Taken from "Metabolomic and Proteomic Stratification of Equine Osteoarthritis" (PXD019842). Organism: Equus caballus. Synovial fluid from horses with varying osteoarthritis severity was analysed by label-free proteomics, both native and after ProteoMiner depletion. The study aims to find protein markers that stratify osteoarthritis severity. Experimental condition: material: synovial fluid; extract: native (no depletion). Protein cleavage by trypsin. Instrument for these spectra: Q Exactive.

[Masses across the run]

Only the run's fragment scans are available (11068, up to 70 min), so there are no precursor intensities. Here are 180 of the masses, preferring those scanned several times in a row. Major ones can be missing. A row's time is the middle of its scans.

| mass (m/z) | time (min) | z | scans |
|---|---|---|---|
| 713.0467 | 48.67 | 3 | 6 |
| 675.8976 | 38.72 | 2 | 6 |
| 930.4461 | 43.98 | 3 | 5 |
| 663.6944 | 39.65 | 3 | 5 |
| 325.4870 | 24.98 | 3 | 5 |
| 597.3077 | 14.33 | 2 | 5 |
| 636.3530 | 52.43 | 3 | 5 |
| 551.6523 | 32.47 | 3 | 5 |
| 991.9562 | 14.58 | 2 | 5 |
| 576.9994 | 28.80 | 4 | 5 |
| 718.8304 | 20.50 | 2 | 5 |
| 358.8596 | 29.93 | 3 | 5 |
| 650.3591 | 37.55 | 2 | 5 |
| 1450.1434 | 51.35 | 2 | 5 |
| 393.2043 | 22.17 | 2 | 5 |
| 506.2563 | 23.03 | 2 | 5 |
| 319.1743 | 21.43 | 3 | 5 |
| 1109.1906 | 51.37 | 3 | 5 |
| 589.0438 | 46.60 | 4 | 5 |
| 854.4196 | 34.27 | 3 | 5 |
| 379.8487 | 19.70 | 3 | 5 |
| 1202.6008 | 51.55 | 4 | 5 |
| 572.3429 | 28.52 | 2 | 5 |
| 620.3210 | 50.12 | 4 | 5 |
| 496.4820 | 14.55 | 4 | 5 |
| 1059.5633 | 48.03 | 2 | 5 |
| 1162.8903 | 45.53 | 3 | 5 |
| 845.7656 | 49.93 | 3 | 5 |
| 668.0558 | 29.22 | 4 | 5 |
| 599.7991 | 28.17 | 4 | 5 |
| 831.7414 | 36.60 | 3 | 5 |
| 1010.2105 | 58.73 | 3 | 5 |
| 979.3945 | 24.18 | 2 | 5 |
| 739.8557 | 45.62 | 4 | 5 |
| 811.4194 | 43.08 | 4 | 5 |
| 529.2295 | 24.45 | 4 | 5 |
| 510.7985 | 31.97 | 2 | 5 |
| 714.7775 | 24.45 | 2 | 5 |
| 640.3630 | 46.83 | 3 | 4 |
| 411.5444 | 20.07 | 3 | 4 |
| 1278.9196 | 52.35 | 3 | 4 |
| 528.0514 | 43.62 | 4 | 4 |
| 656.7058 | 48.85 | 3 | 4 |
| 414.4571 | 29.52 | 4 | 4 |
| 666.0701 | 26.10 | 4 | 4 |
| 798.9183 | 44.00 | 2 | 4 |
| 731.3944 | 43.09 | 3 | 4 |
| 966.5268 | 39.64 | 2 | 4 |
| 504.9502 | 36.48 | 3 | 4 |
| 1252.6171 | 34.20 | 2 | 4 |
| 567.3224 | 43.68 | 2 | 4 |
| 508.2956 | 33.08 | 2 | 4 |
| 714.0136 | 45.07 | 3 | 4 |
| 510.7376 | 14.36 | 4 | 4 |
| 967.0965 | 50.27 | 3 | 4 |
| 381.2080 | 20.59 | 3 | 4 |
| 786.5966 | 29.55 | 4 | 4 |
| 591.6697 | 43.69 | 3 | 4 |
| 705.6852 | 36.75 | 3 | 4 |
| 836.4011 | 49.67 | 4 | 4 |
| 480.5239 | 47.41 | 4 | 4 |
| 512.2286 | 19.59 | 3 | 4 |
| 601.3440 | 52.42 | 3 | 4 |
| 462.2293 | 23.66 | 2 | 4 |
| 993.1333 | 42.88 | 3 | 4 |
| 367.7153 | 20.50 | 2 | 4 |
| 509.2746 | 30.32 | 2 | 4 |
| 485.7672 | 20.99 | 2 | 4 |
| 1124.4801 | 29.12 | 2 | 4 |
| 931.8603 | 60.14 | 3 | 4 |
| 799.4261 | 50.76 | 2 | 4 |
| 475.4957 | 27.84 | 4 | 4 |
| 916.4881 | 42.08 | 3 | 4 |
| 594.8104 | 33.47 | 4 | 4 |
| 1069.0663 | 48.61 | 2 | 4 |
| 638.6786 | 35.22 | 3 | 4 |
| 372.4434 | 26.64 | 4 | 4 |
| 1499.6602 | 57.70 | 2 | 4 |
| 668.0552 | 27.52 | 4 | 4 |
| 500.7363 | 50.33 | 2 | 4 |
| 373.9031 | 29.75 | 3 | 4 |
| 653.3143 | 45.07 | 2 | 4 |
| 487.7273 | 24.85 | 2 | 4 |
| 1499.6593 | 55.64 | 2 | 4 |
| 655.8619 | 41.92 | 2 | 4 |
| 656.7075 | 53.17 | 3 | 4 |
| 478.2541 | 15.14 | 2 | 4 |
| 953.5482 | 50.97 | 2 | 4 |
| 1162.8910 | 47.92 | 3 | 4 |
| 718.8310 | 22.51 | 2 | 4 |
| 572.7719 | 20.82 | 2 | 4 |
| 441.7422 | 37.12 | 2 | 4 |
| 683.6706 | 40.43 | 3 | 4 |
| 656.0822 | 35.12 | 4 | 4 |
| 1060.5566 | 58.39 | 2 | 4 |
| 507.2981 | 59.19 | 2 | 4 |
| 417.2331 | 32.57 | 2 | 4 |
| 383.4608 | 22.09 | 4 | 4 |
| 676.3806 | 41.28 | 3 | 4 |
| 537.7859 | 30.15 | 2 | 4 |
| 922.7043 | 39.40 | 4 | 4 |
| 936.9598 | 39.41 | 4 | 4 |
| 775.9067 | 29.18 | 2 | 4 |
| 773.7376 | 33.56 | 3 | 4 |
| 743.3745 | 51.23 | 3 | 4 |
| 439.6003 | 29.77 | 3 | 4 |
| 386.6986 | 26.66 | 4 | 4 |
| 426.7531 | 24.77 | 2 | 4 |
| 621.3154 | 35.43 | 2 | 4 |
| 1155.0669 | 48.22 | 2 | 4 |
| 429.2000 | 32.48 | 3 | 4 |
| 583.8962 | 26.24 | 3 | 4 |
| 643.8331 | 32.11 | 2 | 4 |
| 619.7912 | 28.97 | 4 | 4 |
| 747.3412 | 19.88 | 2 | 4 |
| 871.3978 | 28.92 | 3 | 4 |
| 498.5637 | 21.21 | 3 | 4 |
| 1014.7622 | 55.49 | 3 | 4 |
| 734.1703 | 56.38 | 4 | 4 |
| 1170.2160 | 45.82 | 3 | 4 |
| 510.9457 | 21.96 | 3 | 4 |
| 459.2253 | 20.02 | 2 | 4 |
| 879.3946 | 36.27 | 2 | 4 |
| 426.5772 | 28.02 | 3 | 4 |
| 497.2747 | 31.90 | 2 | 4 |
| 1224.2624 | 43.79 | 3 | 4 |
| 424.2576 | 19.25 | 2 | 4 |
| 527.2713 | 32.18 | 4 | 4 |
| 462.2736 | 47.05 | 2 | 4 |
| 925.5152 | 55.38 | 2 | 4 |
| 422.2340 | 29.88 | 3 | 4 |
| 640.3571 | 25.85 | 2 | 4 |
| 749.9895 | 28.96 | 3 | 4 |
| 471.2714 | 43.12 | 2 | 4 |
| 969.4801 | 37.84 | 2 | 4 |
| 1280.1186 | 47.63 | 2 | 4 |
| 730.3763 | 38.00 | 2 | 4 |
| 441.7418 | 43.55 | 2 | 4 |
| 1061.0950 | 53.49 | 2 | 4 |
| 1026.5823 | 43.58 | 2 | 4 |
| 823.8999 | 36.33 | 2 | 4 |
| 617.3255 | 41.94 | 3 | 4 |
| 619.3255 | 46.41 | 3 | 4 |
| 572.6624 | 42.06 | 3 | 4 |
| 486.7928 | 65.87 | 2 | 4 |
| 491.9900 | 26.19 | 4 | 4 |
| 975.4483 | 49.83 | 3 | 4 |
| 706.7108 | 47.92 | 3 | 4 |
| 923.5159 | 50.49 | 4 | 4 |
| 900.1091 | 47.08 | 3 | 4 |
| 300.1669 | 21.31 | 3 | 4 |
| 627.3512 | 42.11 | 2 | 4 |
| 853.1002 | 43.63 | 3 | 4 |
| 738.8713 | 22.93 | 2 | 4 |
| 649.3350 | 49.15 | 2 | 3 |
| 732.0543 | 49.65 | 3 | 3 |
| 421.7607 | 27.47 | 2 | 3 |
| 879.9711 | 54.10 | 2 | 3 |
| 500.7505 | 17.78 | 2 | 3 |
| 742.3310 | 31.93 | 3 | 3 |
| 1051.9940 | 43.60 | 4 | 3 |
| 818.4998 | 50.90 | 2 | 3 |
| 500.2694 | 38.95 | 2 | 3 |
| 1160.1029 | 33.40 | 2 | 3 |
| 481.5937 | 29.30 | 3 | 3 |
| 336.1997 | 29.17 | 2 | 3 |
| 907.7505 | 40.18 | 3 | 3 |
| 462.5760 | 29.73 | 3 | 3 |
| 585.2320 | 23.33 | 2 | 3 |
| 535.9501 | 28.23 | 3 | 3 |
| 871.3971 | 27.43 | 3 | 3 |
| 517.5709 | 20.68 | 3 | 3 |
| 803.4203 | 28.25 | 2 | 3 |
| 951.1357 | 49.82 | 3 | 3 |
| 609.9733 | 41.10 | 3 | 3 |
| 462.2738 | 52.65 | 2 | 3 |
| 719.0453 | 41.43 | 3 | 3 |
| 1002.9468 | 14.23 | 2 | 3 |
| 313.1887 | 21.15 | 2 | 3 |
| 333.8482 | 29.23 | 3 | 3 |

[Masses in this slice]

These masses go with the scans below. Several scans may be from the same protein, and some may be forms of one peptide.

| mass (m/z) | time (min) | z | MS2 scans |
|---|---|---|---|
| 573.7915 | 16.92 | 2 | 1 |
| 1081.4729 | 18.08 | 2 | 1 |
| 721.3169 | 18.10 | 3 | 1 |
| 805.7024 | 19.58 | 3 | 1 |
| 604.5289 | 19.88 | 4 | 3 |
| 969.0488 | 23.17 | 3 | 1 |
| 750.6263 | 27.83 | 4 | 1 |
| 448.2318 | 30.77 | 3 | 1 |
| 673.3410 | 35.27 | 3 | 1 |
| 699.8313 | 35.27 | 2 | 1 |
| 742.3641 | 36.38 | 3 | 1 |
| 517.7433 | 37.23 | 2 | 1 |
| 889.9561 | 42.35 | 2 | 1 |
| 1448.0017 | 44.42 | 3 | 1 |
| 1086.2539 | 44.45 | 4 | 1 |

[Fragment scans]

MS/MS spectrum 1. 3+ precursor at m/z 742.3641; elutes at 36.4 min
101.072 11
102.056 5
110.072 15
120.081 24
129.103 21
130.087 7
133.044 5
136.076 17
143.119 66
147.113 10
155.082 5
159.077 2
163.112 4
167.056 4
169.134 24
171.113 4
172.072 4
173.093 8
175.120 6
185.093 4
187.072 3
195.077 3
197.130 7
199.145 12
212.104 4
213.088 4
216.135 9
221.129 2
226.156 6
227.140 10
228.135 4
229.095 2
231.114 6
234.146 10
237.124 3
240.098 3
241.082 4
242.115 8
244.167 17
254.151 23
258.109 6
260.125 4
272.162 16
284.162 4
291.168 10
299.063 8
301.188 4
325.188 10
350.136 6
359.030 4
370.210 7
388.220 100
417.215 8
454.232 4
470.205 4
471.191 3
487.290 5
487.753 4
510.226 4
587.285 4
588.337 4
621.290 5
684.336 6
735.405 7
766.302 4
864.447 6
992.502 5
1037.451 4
Matched peaks: 388.220 y4, 143.119 a1, 169.134 int. PV-28, 120.081 imm(F), 254.151 b2-18, 129.103 y1-18, 244.167 a2, 136.076 imm(Y), 272.162 b2, 101.072 imm(Q), 291.168 y3, 234.146 y2, 147.113 y1, 325.188 int. PVQ, 216.135 y2-18, 417.215 b3-18, 242.115 int. PGS, 370.210 y4-18, 197.130 int. PV, 735.405 y7, 130.087 y1-17, 258.109 int. QE, 864.447 y8, 350.136 int. YGE, 487.290 y5, 621.290 b5, 102.056 imm(E), 155.082 int. PG, 992.502 y9, 171.113 b1, 588.337 y6, 185.093 int. SP, 454.232 int. PVQE, 228.135 int. VQ, 487.753 y9-18^2+, 1037.451 b10, 284.162 int. SPV, 172.072 int. GN, 240.098 int. QE-18, 187.072 int. GE, 229.095 int. GGN, 159.077 int. TG
Sequence: [Carbamidomethyl]-ITYGETGGNSPVQEFTVPGSK
Conf.: high, 90%

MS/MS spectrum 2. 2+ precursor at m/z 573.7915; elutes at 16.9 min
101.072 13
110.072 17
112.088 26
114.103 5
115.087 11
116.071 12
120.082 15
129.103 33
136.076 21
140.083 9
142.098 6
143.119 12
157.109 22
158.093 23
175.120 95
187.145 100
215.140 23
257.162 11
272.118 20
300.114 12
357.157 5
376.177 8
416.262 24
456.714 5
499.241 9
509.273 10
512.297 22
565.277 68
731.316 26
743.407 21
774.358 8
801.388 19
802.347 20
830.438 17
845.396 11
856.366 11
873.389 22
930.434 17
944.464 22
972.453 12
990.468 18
Matched peaks: 175.120 y1, 565.277 p-17^2+, 112.088 imm(R-17), 731.316 b6, 416.262 y4, 158.093 y1-17, 944.464 a9, 873.389 b8, 157.109 y1-18, 743.407 y7, 802.347 b7, 990.468 y9, 830.438 y8, 300.114 b2-17, 972.453 b9, 856.366 b8-17, 845.396 a8, 257.162 y2-17, 376.177 a3, 774.358 a7, 357.157 b6-18^2+
Sequence: RC[Carbamidomethyl]SPTEAAVR
Conf.: very high, 99%

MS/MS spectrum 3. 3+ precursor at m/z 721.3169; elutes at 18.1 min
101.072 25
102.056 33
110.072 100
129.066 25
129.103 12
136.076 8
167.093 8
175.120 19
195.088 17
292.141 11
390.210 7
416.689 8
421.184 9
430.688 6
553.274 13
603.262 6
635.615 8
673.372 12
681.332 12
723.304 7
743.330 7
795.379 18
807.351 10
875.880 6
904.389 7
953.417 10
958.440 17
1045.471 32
Matched peaks: 110.072 imm(H), 102.056 imm(E), 1045.471 y8, 129.066 b2, 101.072 a2, 175.120 y1, 795.379 y6, 958.440 y7, 195.088 int. GH, 553.274 y4, 681.332 y5, 292.141 int. PGH, 807.351 y14^2+, 421.184 int. EPGH, 167.093 int. GH-28, 635.615 y17^3+, 136.076 imm(Y), 390.210 y3, 904.389 y16^2+, 875.880 y15^2+
Sequence: GAEPGHEGSTGHSYNQYSQR
Conf.: very high, 99%

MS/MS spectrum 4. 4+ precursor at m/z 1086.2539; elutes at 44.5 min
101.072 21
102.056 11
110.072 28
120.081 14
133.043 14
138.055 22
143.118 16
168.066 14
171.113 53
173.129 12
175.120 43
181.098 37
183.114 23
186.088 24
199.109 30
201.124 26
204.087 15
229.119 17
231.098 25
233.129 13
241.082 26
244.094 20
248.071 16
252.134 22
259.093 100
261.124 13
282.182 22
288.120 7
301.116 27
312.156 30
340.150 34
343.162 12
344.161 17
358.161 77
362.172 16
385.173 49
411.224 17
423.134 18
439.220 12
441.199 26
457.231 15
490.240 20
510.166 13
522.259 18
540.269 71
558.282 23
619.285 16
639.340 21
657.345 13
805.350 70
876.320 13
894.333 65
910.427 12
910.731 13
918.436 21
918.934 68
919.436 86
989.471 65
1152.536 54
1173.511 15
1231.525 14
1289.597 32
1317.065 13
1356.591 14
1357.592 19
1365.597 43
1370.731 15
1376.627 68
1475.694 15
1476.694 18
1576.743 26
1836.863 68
Matched peaks: 259.093 b2, 919.436 y15^2+ isotope, 358.161 b3, 540.269 b5-18, 805.350 y6, 918.934 y15^2+, 1836.863 y15, 1376.627 y11, 989.471 y8, 1152.536 y9, 171.113 int. GL, 385.173 int. PTAD, 175.120 y1, 1365.597 y23^2+, 181.098 int. PT-18, 340.150 b3-18, 1289.597 y10, 199.109 int. PT, 110.072 imm(H), 301.116 int. DQG, 241.082 b2-18, 201.124 int. VT, 1576.743 y13, 231.098 a2, 186.088 int. QG, 183.114 int. VT-18, 558.282 b5, 639.340 b6-18, 918.436 y7, 101.072 imm(Q), 244.094 int. DQ, 490.240 y3, 423.134 int. C[Carbamidomethyl]FD, 1476.694 y12 isotope, 344.161 int. PYT-18, 229.119 int. EV, 143.118 int. GL-28, 362.172 int. PYT, 248.071 int. SC[Carbamidomethyl], 619.285 y4, 1475.694 y12, 1173.511 y19^2+, 457.231 b4, 120.081 imm(F), 133.043 imm(C(cam)), 1356.591 y23-18^2+, 1317.065 y22^2+, 510.166 int. DSC[Carbamidomethyl]F, 657.345 b6, 910.731 y23^3+, 261.124 int. PY, 233.129 int. PY-28, 439.220 b4-18, 910.427 y15-17^2+, 173.129 int. VT-28, 343.162 int. VDQ, 102.056 a1, 288.120 int. TAD
Sequence: EEVVTVGNSVDQGLGQPTADSC[Carbamidomethyl]FDPYTVSHYAIGEEWER
Conf.: very high, 99%

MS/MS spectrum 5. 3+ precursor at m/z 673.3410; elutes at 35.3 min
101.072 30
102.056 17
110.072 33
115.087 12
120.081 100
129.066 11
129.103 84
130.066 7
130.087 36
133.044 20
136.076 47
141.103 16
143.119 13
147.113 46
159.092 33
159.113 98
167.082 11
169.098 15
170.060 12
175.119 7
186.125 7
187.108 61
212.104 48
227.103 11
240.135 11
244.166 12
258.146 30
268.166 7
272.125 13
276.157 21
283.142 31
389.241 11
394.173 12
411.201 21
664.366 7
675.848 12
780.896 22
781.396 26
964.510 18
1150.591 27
Matched peaks: 120.081 imm(F), 159.113 a2, 129.103 y1-18, 187.108 b2, 212.104 int. PN, 147.113 y1, 130.087 y1-17, 159.092 imm(W), 283.142 int. PNA, 258.146 y2-18, 101.072 imm(Q), 1150.591 y9, 781.396 y13^2+ isotope, 780.896 y13^2+, 411.201 int. PNAQ, 276.157 y2, 964.510 y8, 102.056 imm(E), 169.098 b2-18, 272.125 int. VGD, 389.241 y3, 664.366 y5, 268.166 b3-18, 130.066 y2-17^2+, 186.125 int. GK
Sequence: VSVGDPNAQWGKDFQIEK
Conf.: high, 90%

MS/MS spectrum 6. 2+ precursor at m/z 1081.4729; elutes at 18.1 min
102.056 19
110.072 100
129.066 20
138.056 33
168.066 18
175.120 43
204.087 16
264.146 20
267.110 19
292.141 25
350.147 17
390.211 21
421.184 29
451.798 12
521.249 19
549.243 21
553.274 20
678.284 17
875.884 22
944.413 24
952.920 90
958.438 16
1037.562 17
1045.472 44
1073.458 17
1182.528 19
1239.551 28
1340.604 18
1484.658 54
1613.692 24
Same neutral mass as scan 3, in a different charge state and at about the same time. The peaks in common include scan 3's b2, y1, y3, y4, y7, y8 and y15^2+.
Matched peaks: 110.072 imm(H), 952.920 y17^2+, 1484.658 y13, 1045.472 y8, 175.120 y1, 421.184 int. EPGH, 1239.551 y10, 292.141 int. PGH, 1613.692 y14, 944.413 y17-17^2+, 875.884 y15^2+, 390.211 y3, 549.243 b6, 129.066 b2, 553.274 y4, 521.249 a6, 267.110 int. HE, 1182.528 y9, 102.056 imm(E), 1340.604 y11, 678.284 b7, 958.438 y7
Sequence: GAEPGHEGSTGHSYNQYSQR
Conf.: very high, 99%

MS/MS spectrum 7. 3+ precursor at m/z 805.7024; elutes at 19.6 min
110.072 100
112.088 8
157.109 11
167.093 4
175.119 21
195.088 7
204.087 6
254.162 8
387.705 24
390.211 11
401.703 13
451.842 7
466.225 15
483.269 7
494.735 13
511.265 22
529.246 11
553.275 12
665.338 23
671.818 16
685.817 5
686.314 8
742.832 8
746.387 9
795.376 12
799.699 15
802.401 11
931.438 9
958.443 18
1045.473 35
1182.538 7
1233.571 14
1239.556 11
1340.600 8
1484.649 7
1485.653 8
Against scan 6, the neutral mass is about 253.15 Da heavier. The peaks in common include that scan's y3, y4, y7, y8, y9, y10, y11 and y13. Moved by the same mass: that scan's b6 to 802.401 (b8 here), b7 to 931.438 (b9 here).
Matched peaks: 110.072 imm(H), 1045.473 y8, 665.338 b7, 511.265 b5, 175.119 y1, 958.443 y7, 799.699 p-18^3+, 466.225 b9^2+, 1233.571 b13, 401.703 b8^2+, 494.735 b10^2+, 795.376 y6, 553.275 y4, 157.109 y1-18, 1239.556 y10, 802.401 b8, 529.246 b11-18^2+, 390.211 y3, 931.438 b9, 1340.600 y11, 686.314 b14^2+ isotope, 742.832 y13^2+, 254.162 b2, 1485.653 y13 isotope, 112.088 imm(R-17), 1182.538 y9, 483.269 a5, 1484.649 y13, 195.088 int. GH, 685.817 b14^2+, 167.093 int. GH-28
Sequence: RPGAEPGHEGSTGHSYNQYSQR
Conf.: very high, 99%

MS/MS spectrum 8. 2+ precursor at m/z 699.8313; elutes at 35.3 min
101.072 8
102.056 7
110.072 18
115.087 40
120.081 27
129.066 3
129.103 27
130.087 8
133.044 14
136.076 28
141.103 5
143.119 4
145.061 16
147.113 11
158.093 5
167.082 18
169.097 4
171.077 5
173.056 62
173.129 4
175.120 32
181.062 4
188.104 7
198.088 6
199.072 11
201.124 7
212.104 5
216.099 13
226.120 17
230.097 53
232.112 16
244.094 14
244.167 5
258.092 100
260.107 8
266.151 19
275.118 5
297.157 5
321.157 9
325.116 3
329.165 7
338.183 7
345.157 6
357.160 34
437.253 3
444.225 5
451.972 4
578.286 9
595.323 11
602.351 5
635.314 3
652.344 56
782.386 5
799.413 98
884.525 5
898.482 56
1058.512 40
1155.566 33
Matched peaks: 258.092 int. PC[Carbamidomethyl], 799.413 y7, 173.056 b2, 898.482 y8, 652.344 y6, 230.097 int. PC[Carbamidomethyl]-28, 1058.512 y9, 357.160 int. PC[Carbamidomethyl]V, 1155.566 y10, 175.120 y1, 136.076 imm(Y), 120.081 imm(F), 226.120 int. GAP, 232.112 int. C[Carbamidomethyl]V-28, 145.061 a2, 133.044 imm(C(cam)), 244.094 b3, 216.099 a3, 595.323 y5, 321.157 y2-17, 578.286 y10^2+, 101.072 int. GA-28, 260.107 int. C[Carbamidomethyl]V, 338.183 y2, 201.124 int. TV, 782.386 y7-17, 141.103 int. AP-28, 158.093 y1-17, 169.097 int. AP, 173.129 int. TV-28, 635.314 y6-17, 129.066 int. GA, 437.253 y3
Sequence: DGAPC[Carbamidomethyl]VFGGTVYR
Conf.: very high, 99%

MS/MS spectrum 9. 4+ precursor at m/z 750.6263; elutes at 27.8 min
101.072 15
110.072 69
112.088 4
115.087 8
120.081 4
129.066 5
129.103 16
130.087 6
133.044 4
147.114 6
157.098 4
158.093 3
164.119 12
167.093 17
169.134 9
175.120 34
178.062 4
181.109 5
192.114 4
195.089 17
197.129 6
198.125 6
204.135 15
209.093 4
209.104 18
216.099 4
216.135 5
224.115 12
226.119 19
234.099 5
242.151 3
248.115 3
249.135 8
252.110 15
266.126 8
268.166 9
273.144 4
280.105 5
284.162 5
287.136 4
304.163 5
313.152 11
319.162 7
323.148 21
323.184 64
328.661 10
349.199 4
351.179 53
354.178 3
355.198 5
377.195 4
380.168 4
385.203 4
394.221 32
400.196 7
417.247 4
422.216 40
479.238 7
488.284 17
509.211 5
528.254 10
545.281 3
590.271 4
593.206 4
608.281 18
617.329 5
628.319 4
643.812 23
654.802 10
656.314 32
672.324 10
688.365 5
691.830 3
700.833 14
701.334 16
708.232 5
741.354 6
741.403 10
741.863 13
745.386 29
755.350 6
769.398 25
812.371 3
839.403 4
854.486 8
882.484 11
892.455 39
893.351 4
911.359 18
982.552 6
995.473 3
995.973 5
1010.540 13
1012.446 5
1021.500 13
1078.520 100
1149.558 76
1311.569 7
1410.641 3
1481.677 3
Matched peaks: 656.314 b5, 769.398 b6, 911.359 y8, 129.103 y1-18, 204.135 y2, 101.072 imm(Q), 1010.540 b8, 882.484 b7, 528.254 b4, 328.661 b5^2+, 741.403 a6, 854.486 a7, 400.196 b3, 1311.569 y12, 319.162 y3, 130.087 y1-17, 147.114 y1, 982.552 a8, 995.973 y19^2+ isotope, 628.319 a5, 133.044 imm(C(cam)), 112.088 imm(R-17), 839.403 y16^2+, 385.203 b6^2+, 893.351 y8-18, 1410.641 y13, 1481.677 y14, 995.473 y19^2+
Sequence: RQDQQIIQPQSPVAVGQSKPGC[Carbamidomethyl]YDN[Deamidated]GK
Conf.: high, 90%

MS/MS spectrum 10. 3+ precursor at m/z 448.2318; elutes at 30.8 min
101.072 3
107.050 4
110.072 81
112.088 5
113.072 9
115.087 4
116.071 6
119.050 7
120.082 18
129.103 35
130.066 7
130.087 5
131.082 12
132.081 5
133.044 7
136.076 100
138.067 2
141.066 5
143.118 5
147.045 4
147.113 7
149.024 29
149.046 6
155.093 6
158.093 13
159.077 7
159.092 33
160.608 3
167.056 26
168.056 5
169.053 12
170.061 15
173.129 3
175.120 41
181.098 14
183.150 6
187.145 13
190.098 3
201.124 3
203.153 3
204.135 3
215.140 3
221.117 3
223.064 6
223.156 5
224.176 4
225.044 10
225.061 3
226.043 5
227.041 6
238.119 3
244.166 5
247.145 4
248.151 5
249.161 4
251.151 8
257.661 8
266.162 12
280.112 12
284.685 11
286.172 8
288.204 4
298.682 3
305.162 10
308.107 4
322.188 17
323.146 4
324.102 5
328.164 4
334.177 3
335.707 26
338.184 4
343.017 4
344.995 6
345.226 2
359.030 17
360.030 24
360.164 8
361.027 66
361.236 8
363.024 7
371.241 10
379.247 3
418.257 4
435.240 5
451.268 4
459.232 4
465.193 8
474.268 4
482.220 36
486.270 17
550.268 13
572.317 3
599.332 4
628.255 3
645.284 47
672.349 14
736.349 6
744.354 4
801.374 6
Matched peaks: 136.076 imm(Y), 110.072 imm(H), 645.284 y4, 175.120 y1, 482.220 y3, 120.082 imm(F), 322.188 y2, 158.093 y1-17, 266.162 b2, 305.162 y2-17, 361.236 b3-18, 465.193 y3-17, 133.044 imm(C(cam)), 801.374 y6, 248.151 b2-18, 112.088 imm(R-17), 599.332 b5, 323.146 y4^2+, 744.354 y5, 334.177 int. LYG, 379.247 b3, 628.255 y4-17
Sequence: HKLYGVYC[Carbamidomethyl]FR
Conf.: very high, 99%

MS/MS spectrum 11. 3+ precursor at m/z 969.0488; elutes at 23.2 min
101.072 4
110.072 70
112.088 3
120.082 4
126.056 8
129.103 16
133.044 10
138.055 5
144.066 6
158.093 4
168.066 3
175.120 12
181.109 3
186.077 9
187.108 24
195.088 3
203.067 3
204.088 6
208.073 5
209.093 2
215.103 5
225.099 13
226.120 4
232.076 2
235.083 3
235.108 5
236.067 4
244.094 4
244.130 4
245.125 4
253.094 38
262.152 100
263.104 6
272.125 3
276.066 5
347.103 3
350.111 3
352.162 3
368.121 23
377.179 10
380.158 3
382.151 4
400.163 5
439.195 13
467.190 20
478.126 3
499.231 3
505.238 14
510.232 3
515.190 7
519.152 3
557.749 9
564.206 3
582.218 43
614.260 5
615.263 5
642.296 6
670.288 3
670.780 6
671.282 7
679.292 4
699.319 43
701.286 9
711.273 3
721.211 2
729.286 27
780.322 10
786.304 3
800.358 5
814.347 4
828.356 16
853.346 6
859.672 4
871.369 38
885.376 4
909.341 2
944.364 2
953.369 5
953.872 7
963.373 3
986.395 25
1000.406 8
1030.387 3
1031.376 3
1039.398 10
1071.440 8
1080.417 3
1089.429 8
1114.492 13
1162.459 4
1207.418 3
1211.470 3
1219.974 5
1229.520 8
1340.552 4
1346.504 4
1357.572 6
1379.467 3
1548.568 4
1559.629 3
Matched peaks: 262.152 y2, 110.072 imm(H), 582.218 b5, 699.319 y6, 253.094 int. DH, 871.369 y8, 729.286 b6, 986.395 y9, 187.108 a2, 368.121 int. DHD, 467.190 b4, 828.356 b7, 505.238 y4, 439.195 a4, 225.099 int. DH-28, 1114.492 y10, 175.120 y1, 1039.398 y19^2+, 133.044 imm(C(cam)), 780.322 y14^2+, 377.179 y3, 557.749 y10^2+, 701.286 a6, 1000.406 b9, 1229.520 y11, 1071.440 b10, 515.190 int. DHDF, 953.872 y17^2+ isotope, 671.282 y12-17^2+ isotope, 670.780 y12-17^2+, 263.104 int. DF, 642.296 y5, 1357.572 y12, 276.066 int. C[Carbamidomethyl]D, 615.263 y11^2+, 953.369 y17^2+, 215.103 b2, 800.358 a7, 400.163 int. HDF, 1219.974 y22^2+, 235.108 int. DF-28, 1346.504 b12, 814.347 y7, 245.125 y2-17, 244.094 int. DQ, 101.072 imm(Q), 120.082 imm(F), 1548.568 b14, 244.130 int. DK, 1340.552 y12-17, 1162.459 y21^2+, 885.376 b8, 158.093 y1-17, 679.292 y12^2+, 195.088 int. GH, 272.125 int. VGD, 711.273 b6-18, 1559.629 y14, 347.103 int. DAC[Carbamidomethyl], 564.206 b5-18, 1030.387 y19-18^2+, 499.231 int. HDFV, 1080.417 y20-17^2+, 670.288 y12-18^2+, 203.067 int. DS, 112.088 imm(R-17), 963.373 p-17^3+, 478.126 int. C[Carbamidomethyl]DSD, 1211.470 y22-17^2+, 352.162 int. VDH, 944.364 y17-18^2+, 909.341 y16-17^2+, 232.076 int. AC[Carbamidomethyl]
Sequence: DVDHDFVGDAC[Carbamidomethyl]DSDQDKDGDGHQDSR
Conf.: very high, 99%

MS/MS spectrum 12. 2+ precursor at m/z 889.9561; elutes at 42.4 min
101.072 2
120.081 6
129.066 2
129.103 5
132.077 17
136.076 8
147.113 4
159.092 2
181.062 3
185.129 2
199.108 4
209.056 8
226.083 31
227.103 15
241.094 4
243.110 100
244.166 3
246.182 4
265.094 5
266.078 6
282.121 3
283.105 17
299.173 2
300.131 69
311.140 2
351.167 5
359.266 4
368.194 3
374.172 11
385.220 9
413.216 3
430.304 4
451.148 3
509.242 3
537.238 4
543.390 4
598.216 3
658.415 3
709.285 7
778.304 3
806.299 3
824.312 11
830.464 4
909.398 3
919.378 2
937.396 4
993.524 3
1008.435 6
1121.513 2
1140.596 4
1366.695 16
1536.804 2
Matched peaks: 243.110 b2, 300.131 b3, 226.083 b2-17, 283.105 b3-17, 1366.695 y12, 227.103 int. PE, 374.172 int. PEF, 385.220 a4, 136.076 imm(Y), 709.285 int. PEFYGD, 120.081 imm(F), 129.103 y1-18, 147.113 y1, 830.464 y8, 1140.596 y10, 543.390 y5, 537.238 int. PEFY, 246.182 y2, 430.304 y4, 199.108 int. PE-28, 359.266 y3, 993.524 y9, 658.415 y6, 451.148 int. YGDD, 282.121 b3-18, 413.216 b4, 101.072 imm(Q), 299.173 int. QGI, 185.129 int. IA, 311.140 int. FY, 1536.804 y14
Sequence: NQGIPEFYGDDIALVK
Conf.: very high, 99%

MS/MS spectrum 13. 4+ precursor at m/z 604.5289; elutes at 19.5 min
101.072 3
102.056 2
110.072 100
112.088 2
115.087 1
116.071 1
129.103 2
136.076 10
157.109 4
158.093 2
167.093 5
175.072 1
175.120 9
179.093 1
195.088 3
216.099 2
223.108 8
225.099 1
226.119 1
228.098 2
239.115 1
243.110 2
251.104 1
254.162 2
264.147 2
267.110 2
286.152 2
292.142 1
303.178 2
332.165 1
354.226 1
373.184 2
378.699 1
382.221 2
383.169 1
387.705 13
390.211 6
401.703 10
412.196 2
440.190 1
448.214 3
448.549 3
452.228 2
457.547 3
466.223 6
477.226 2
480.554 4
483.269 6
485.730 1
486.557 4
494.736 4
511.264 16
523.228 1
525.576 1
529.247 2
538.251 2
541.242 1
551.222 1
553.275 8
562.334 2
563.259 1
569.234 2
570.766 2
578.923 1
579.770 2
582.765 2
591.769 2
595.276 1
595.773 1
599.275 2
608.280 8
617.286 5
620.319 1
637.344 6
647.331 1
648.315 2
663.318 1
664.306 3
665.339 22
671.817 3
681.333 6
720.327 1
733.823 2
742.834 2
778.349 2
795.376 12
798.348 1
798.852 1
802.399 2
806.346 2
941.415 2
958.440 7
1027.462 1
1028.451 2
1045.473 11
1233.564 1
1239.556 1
Same neutral mass as scan 7, at another charge and at about the same time. Shared peaks include scan 7's y1, y3, y4, y6, y7, y8, y10 and y13^2+.
Matched peaks: 110.072 imm(H), 665.339 b7, 511.264 b5, 795.376 y6, 1045.473 y8, 401.703 b8^2+, 136.076 imm(Y), 175.120 y1, 553.275 y4, 223.108 int. SY-28, 608.280 b13-18^2+, 958.440 y7, 483.269 a5, 637.344 a7, 390.211 y3, 466.223 b9^2+, 681.333 y5, 617.286 b13^2+, 167.093 int. GH-28, 494.736 b10^2+, 486.557 b15^3+, 157.109 y1-18, 195.088 int. GH, 457.547 b14^3+, 101.072 imm(Q), 664.306 y5-17, 112.088 imm(R-17), 102.056 imm(E), 778.349 y6-17, 382.221 b4, 267.110 int. HE, 802.399 b8, 579.770 b12-18^2+, 1028.451 y8-17, 529.247 b11-18^2+, 243.110 int. NQ, 591.769 y9^2+, 742.834 y13^2+, 733.823 y13-18^2+, 216.099 int. SQ, 941.415 y7-17, 373.184 y3-17, 286.152 y2-17, 569.234 int. YNQY, 538.251 b11^2+, 303.178 y2, 582.765 y9-18^2+, 254.162 b2, 648.315 b7-17, 158.093 y1-17, 251.104 int. SY, 226.119 int. PGA, 647.331 b7-18, 239.115 int. HE-28, 798.852 y14-18^2+ isotope, 292.142 int. PGH, 663.318 y5-18, 225.099 int. HS, 354.226 a4, 720.327 b15-18^2+, 485.730 b10-18^2+, 578.923 b17^3+, 1239.556 y10, 541.242 y20^4+, 1233.564 b13, 332.165 y5-18^2+, 798.348 y14-18^2+, 1027.462 y8-18, 383.169 int. STGH
Sequence: RPGAEPGHEGSTGHSYNQYSQR
Conf.: very high, 99%

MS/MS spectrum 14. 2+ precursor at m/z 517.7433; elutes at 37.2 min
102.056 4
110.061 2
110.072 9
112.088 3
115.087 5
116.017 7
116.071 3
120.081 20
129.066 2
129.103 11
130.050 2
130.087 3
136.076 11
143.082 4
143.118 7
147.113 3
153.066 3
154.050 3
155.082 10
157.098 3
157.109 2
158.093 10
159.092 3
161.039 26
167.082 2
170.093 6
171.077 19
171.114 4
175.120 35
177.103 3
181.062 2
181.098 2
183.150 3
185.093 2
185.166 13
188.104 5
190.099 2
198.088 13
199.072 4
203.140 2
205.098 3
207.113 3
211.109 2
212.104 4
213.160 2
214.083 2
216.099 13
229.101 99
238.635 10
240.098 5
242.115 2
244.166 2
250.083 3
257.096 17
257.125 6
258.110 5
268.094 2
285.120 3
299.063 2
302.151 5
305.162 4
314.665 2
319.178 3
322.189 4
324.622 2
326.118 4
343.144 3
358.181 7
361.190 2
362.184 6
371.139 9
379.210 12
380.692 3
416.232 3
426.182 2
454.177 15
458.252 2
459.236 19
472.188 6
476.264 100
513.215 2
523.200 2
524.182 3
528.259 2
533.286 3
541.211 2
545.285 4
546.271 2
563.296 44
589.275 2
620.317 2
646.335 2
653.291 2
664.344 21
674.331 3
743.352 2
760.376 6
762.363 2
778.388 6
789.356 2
Matched peaks: 476.264 y4, 229.101 a2, 563.296 y5, 175.120 y1, 664.344 y6, 120.081 imm(F), 459.236 y4-17, 257.096 b2, 454.177 b4-18, 198.088 int. NT-18, 216.099 int. NT, 379.210 y3, 158.093 y1-17, 155.082 int. PG, 238.635 y4^2+, 371.139 b3, 116.017 a1, 472.188 b4, 778.388 y7, 760.376 y7-18, 362.184 y3-17, 188.104 int. NT-28, 302.151 int. PGF, 322.189 y2, 305.162 y2-17, 545.285 y5-18, 112.088 imm(R-17), 157.098 int. SP-28, 177.103 int. GF-28, 205.098 int. GF, 343.144 a3, 380.692 y7-18^2+, 541.211 b5-18, 167.082 int. SP-18, 185.093 int. SP, 458.252 y4-18, 546.271 y5-17, 646.335 y6-18, 242.115 int. SPG, 157.109 y1-18
Sequence: C[Pyro-carbamidomethyl]INTSPGFR
Conf.: moderate, 75%
Not ruled out: none of these, very low, 25%

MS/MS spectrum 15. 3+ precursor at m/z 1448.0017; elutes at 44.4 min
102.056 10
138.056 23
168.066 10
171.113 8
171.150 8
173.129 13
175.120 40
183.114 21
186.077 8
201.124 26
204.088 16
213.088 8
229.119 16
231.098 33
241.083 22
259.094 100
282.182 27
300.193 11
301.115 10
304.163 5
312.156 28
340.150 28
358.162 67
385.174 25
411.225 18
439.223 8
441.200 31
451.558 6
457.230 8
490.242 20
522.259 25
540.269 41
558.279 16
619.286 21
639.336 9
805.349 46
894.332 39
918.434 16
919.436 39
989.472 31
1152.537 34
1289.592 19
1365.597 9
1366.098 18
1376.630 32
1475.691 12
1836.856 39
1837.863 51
Same neutral mass as scan 4, at another charge and at about the same time. The peaks in common include scan 4's y7, y8, y9, y10, y11, y12, y15 and y23^2+.
Matched peaks: 259.094 b2, 358.162 b3, 1837.863 y15 isotope, 805.349 y6, 540.269 b5-18, 175.120 y1, 1836.856 y15, 1152.537 y9, 231.098 a2, 1376.630 y11, 989.472 y8, 340.150 b3-18, 282.182 int. VVT-18, 201.124 int. VT, 385.174 int. PTAD, 241.083 b2-18, 619.286 y4, 183.114 int. VT-18, 490.242 y3, 1289.592 y10, 1366.098 y23^2+ isotope, 918.434 y7, 558.279 b5, 229.119 int. EV, 173.129 int. VT-28, 1475.691 y12, 300.193 int. VVT, 102.056 a1, 301.115 int. DQG, 639.336 b6-18, 1365.597 y23^2+, 171.113 int. GL, 439.223 b4-18, 213.088 int. DP, 457.230 b4, 304.163 y2
Sequence: EEVVTVGNSVDQGLGQPTADSC[Carbamidomethyl]FDPYTVSHYAIGEEWER
Conf.: high, 90%

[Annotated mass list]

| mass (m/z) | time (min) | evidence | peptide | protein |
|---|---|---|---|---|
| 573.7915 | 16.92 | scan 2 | RC[Carbamidomethyl]SPTEAAVR | HAPLN1 |
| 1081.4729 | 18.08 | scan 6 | GAEPGHEGSTGHSYNQYSQR | FN1 |
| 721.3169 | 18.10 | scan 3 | GAEPGHEGSTGHSYNQYSQR | FN1 |
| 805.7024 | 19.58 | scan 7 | RPGAEPGHEGSTGHSYNQYSQR | FN1 |
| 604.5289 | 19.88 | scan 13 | RPGAEPGHEGSTGHSYNQYSQR | FN1 |
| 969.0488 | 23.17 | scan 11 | DVDHDFVGDAC[Carbamidomethyl]DSDQDKDGDGHQDSR | COMP |
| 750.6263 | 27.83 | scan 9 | RQDQQIIQPQSPVAVGQSKPGC[Carbamidomethyl]YDN[Deamidated]GK | FN1 |
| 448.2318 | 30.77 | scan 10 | HKLYGVYC[Carbamidomethyl]FR | HAPLN1 |
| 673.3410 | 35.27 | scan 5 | VSVGDPNAQWGKDFQIEK | Complement C2 (A0A3Q2IDE0) |
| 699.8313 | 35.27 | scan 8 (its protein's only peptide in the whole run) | DGAPC[Carbamidomethyl]VFGGTVYR | CCN2 (rests on one peptide) |
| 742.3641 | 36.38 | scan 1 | [Carbamidomethyl]-ITYGETGGNSPVQEFTVPGSK | FN1 |
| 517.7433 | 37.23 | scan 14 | C[Pyro-carbamidomethyl]INTSPGFR (uncertain) | COMP, if the peptide is right |
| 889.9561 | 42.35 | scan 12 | NQGIPEFYGDDIALVK | Complement C2 (A0A3Q2IDE0) |
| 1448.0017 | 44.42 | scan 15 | EEVVTVGNSVDQGLGQPTADSC[Carbamidomethyl]FDPYTVSHYAIGEEWER | FN1 |
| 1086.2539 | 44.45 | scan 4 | EEVVTVGNSVDQGLGQPTADSC[Carbamidomethyl]FDPYTVSHYAIGEEWER | FN1 |

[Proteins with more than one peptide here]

- Scans 1, 3, 4, 6, 7, 9, 13 and 15: 5 peptides of Fibronectin (FN1, Q28377). These scans cover residues 31-57, 1571-1591, 2276-2314 and 2426-2447 of its 2477 residues.
- Scans 2 and 10: 2 peptides of Hyaluronan and proteoglycan link protein 1 (HAPLN1, Q28381). These scans cover residues 324-333 and 342-351 of its 354 residues.
- Scans 5 and 12: 2 peptides of Complement C2 (C2, A0A3Q2IDE0). These scans cover residues 388-405 and 419-434 of its 619 residues.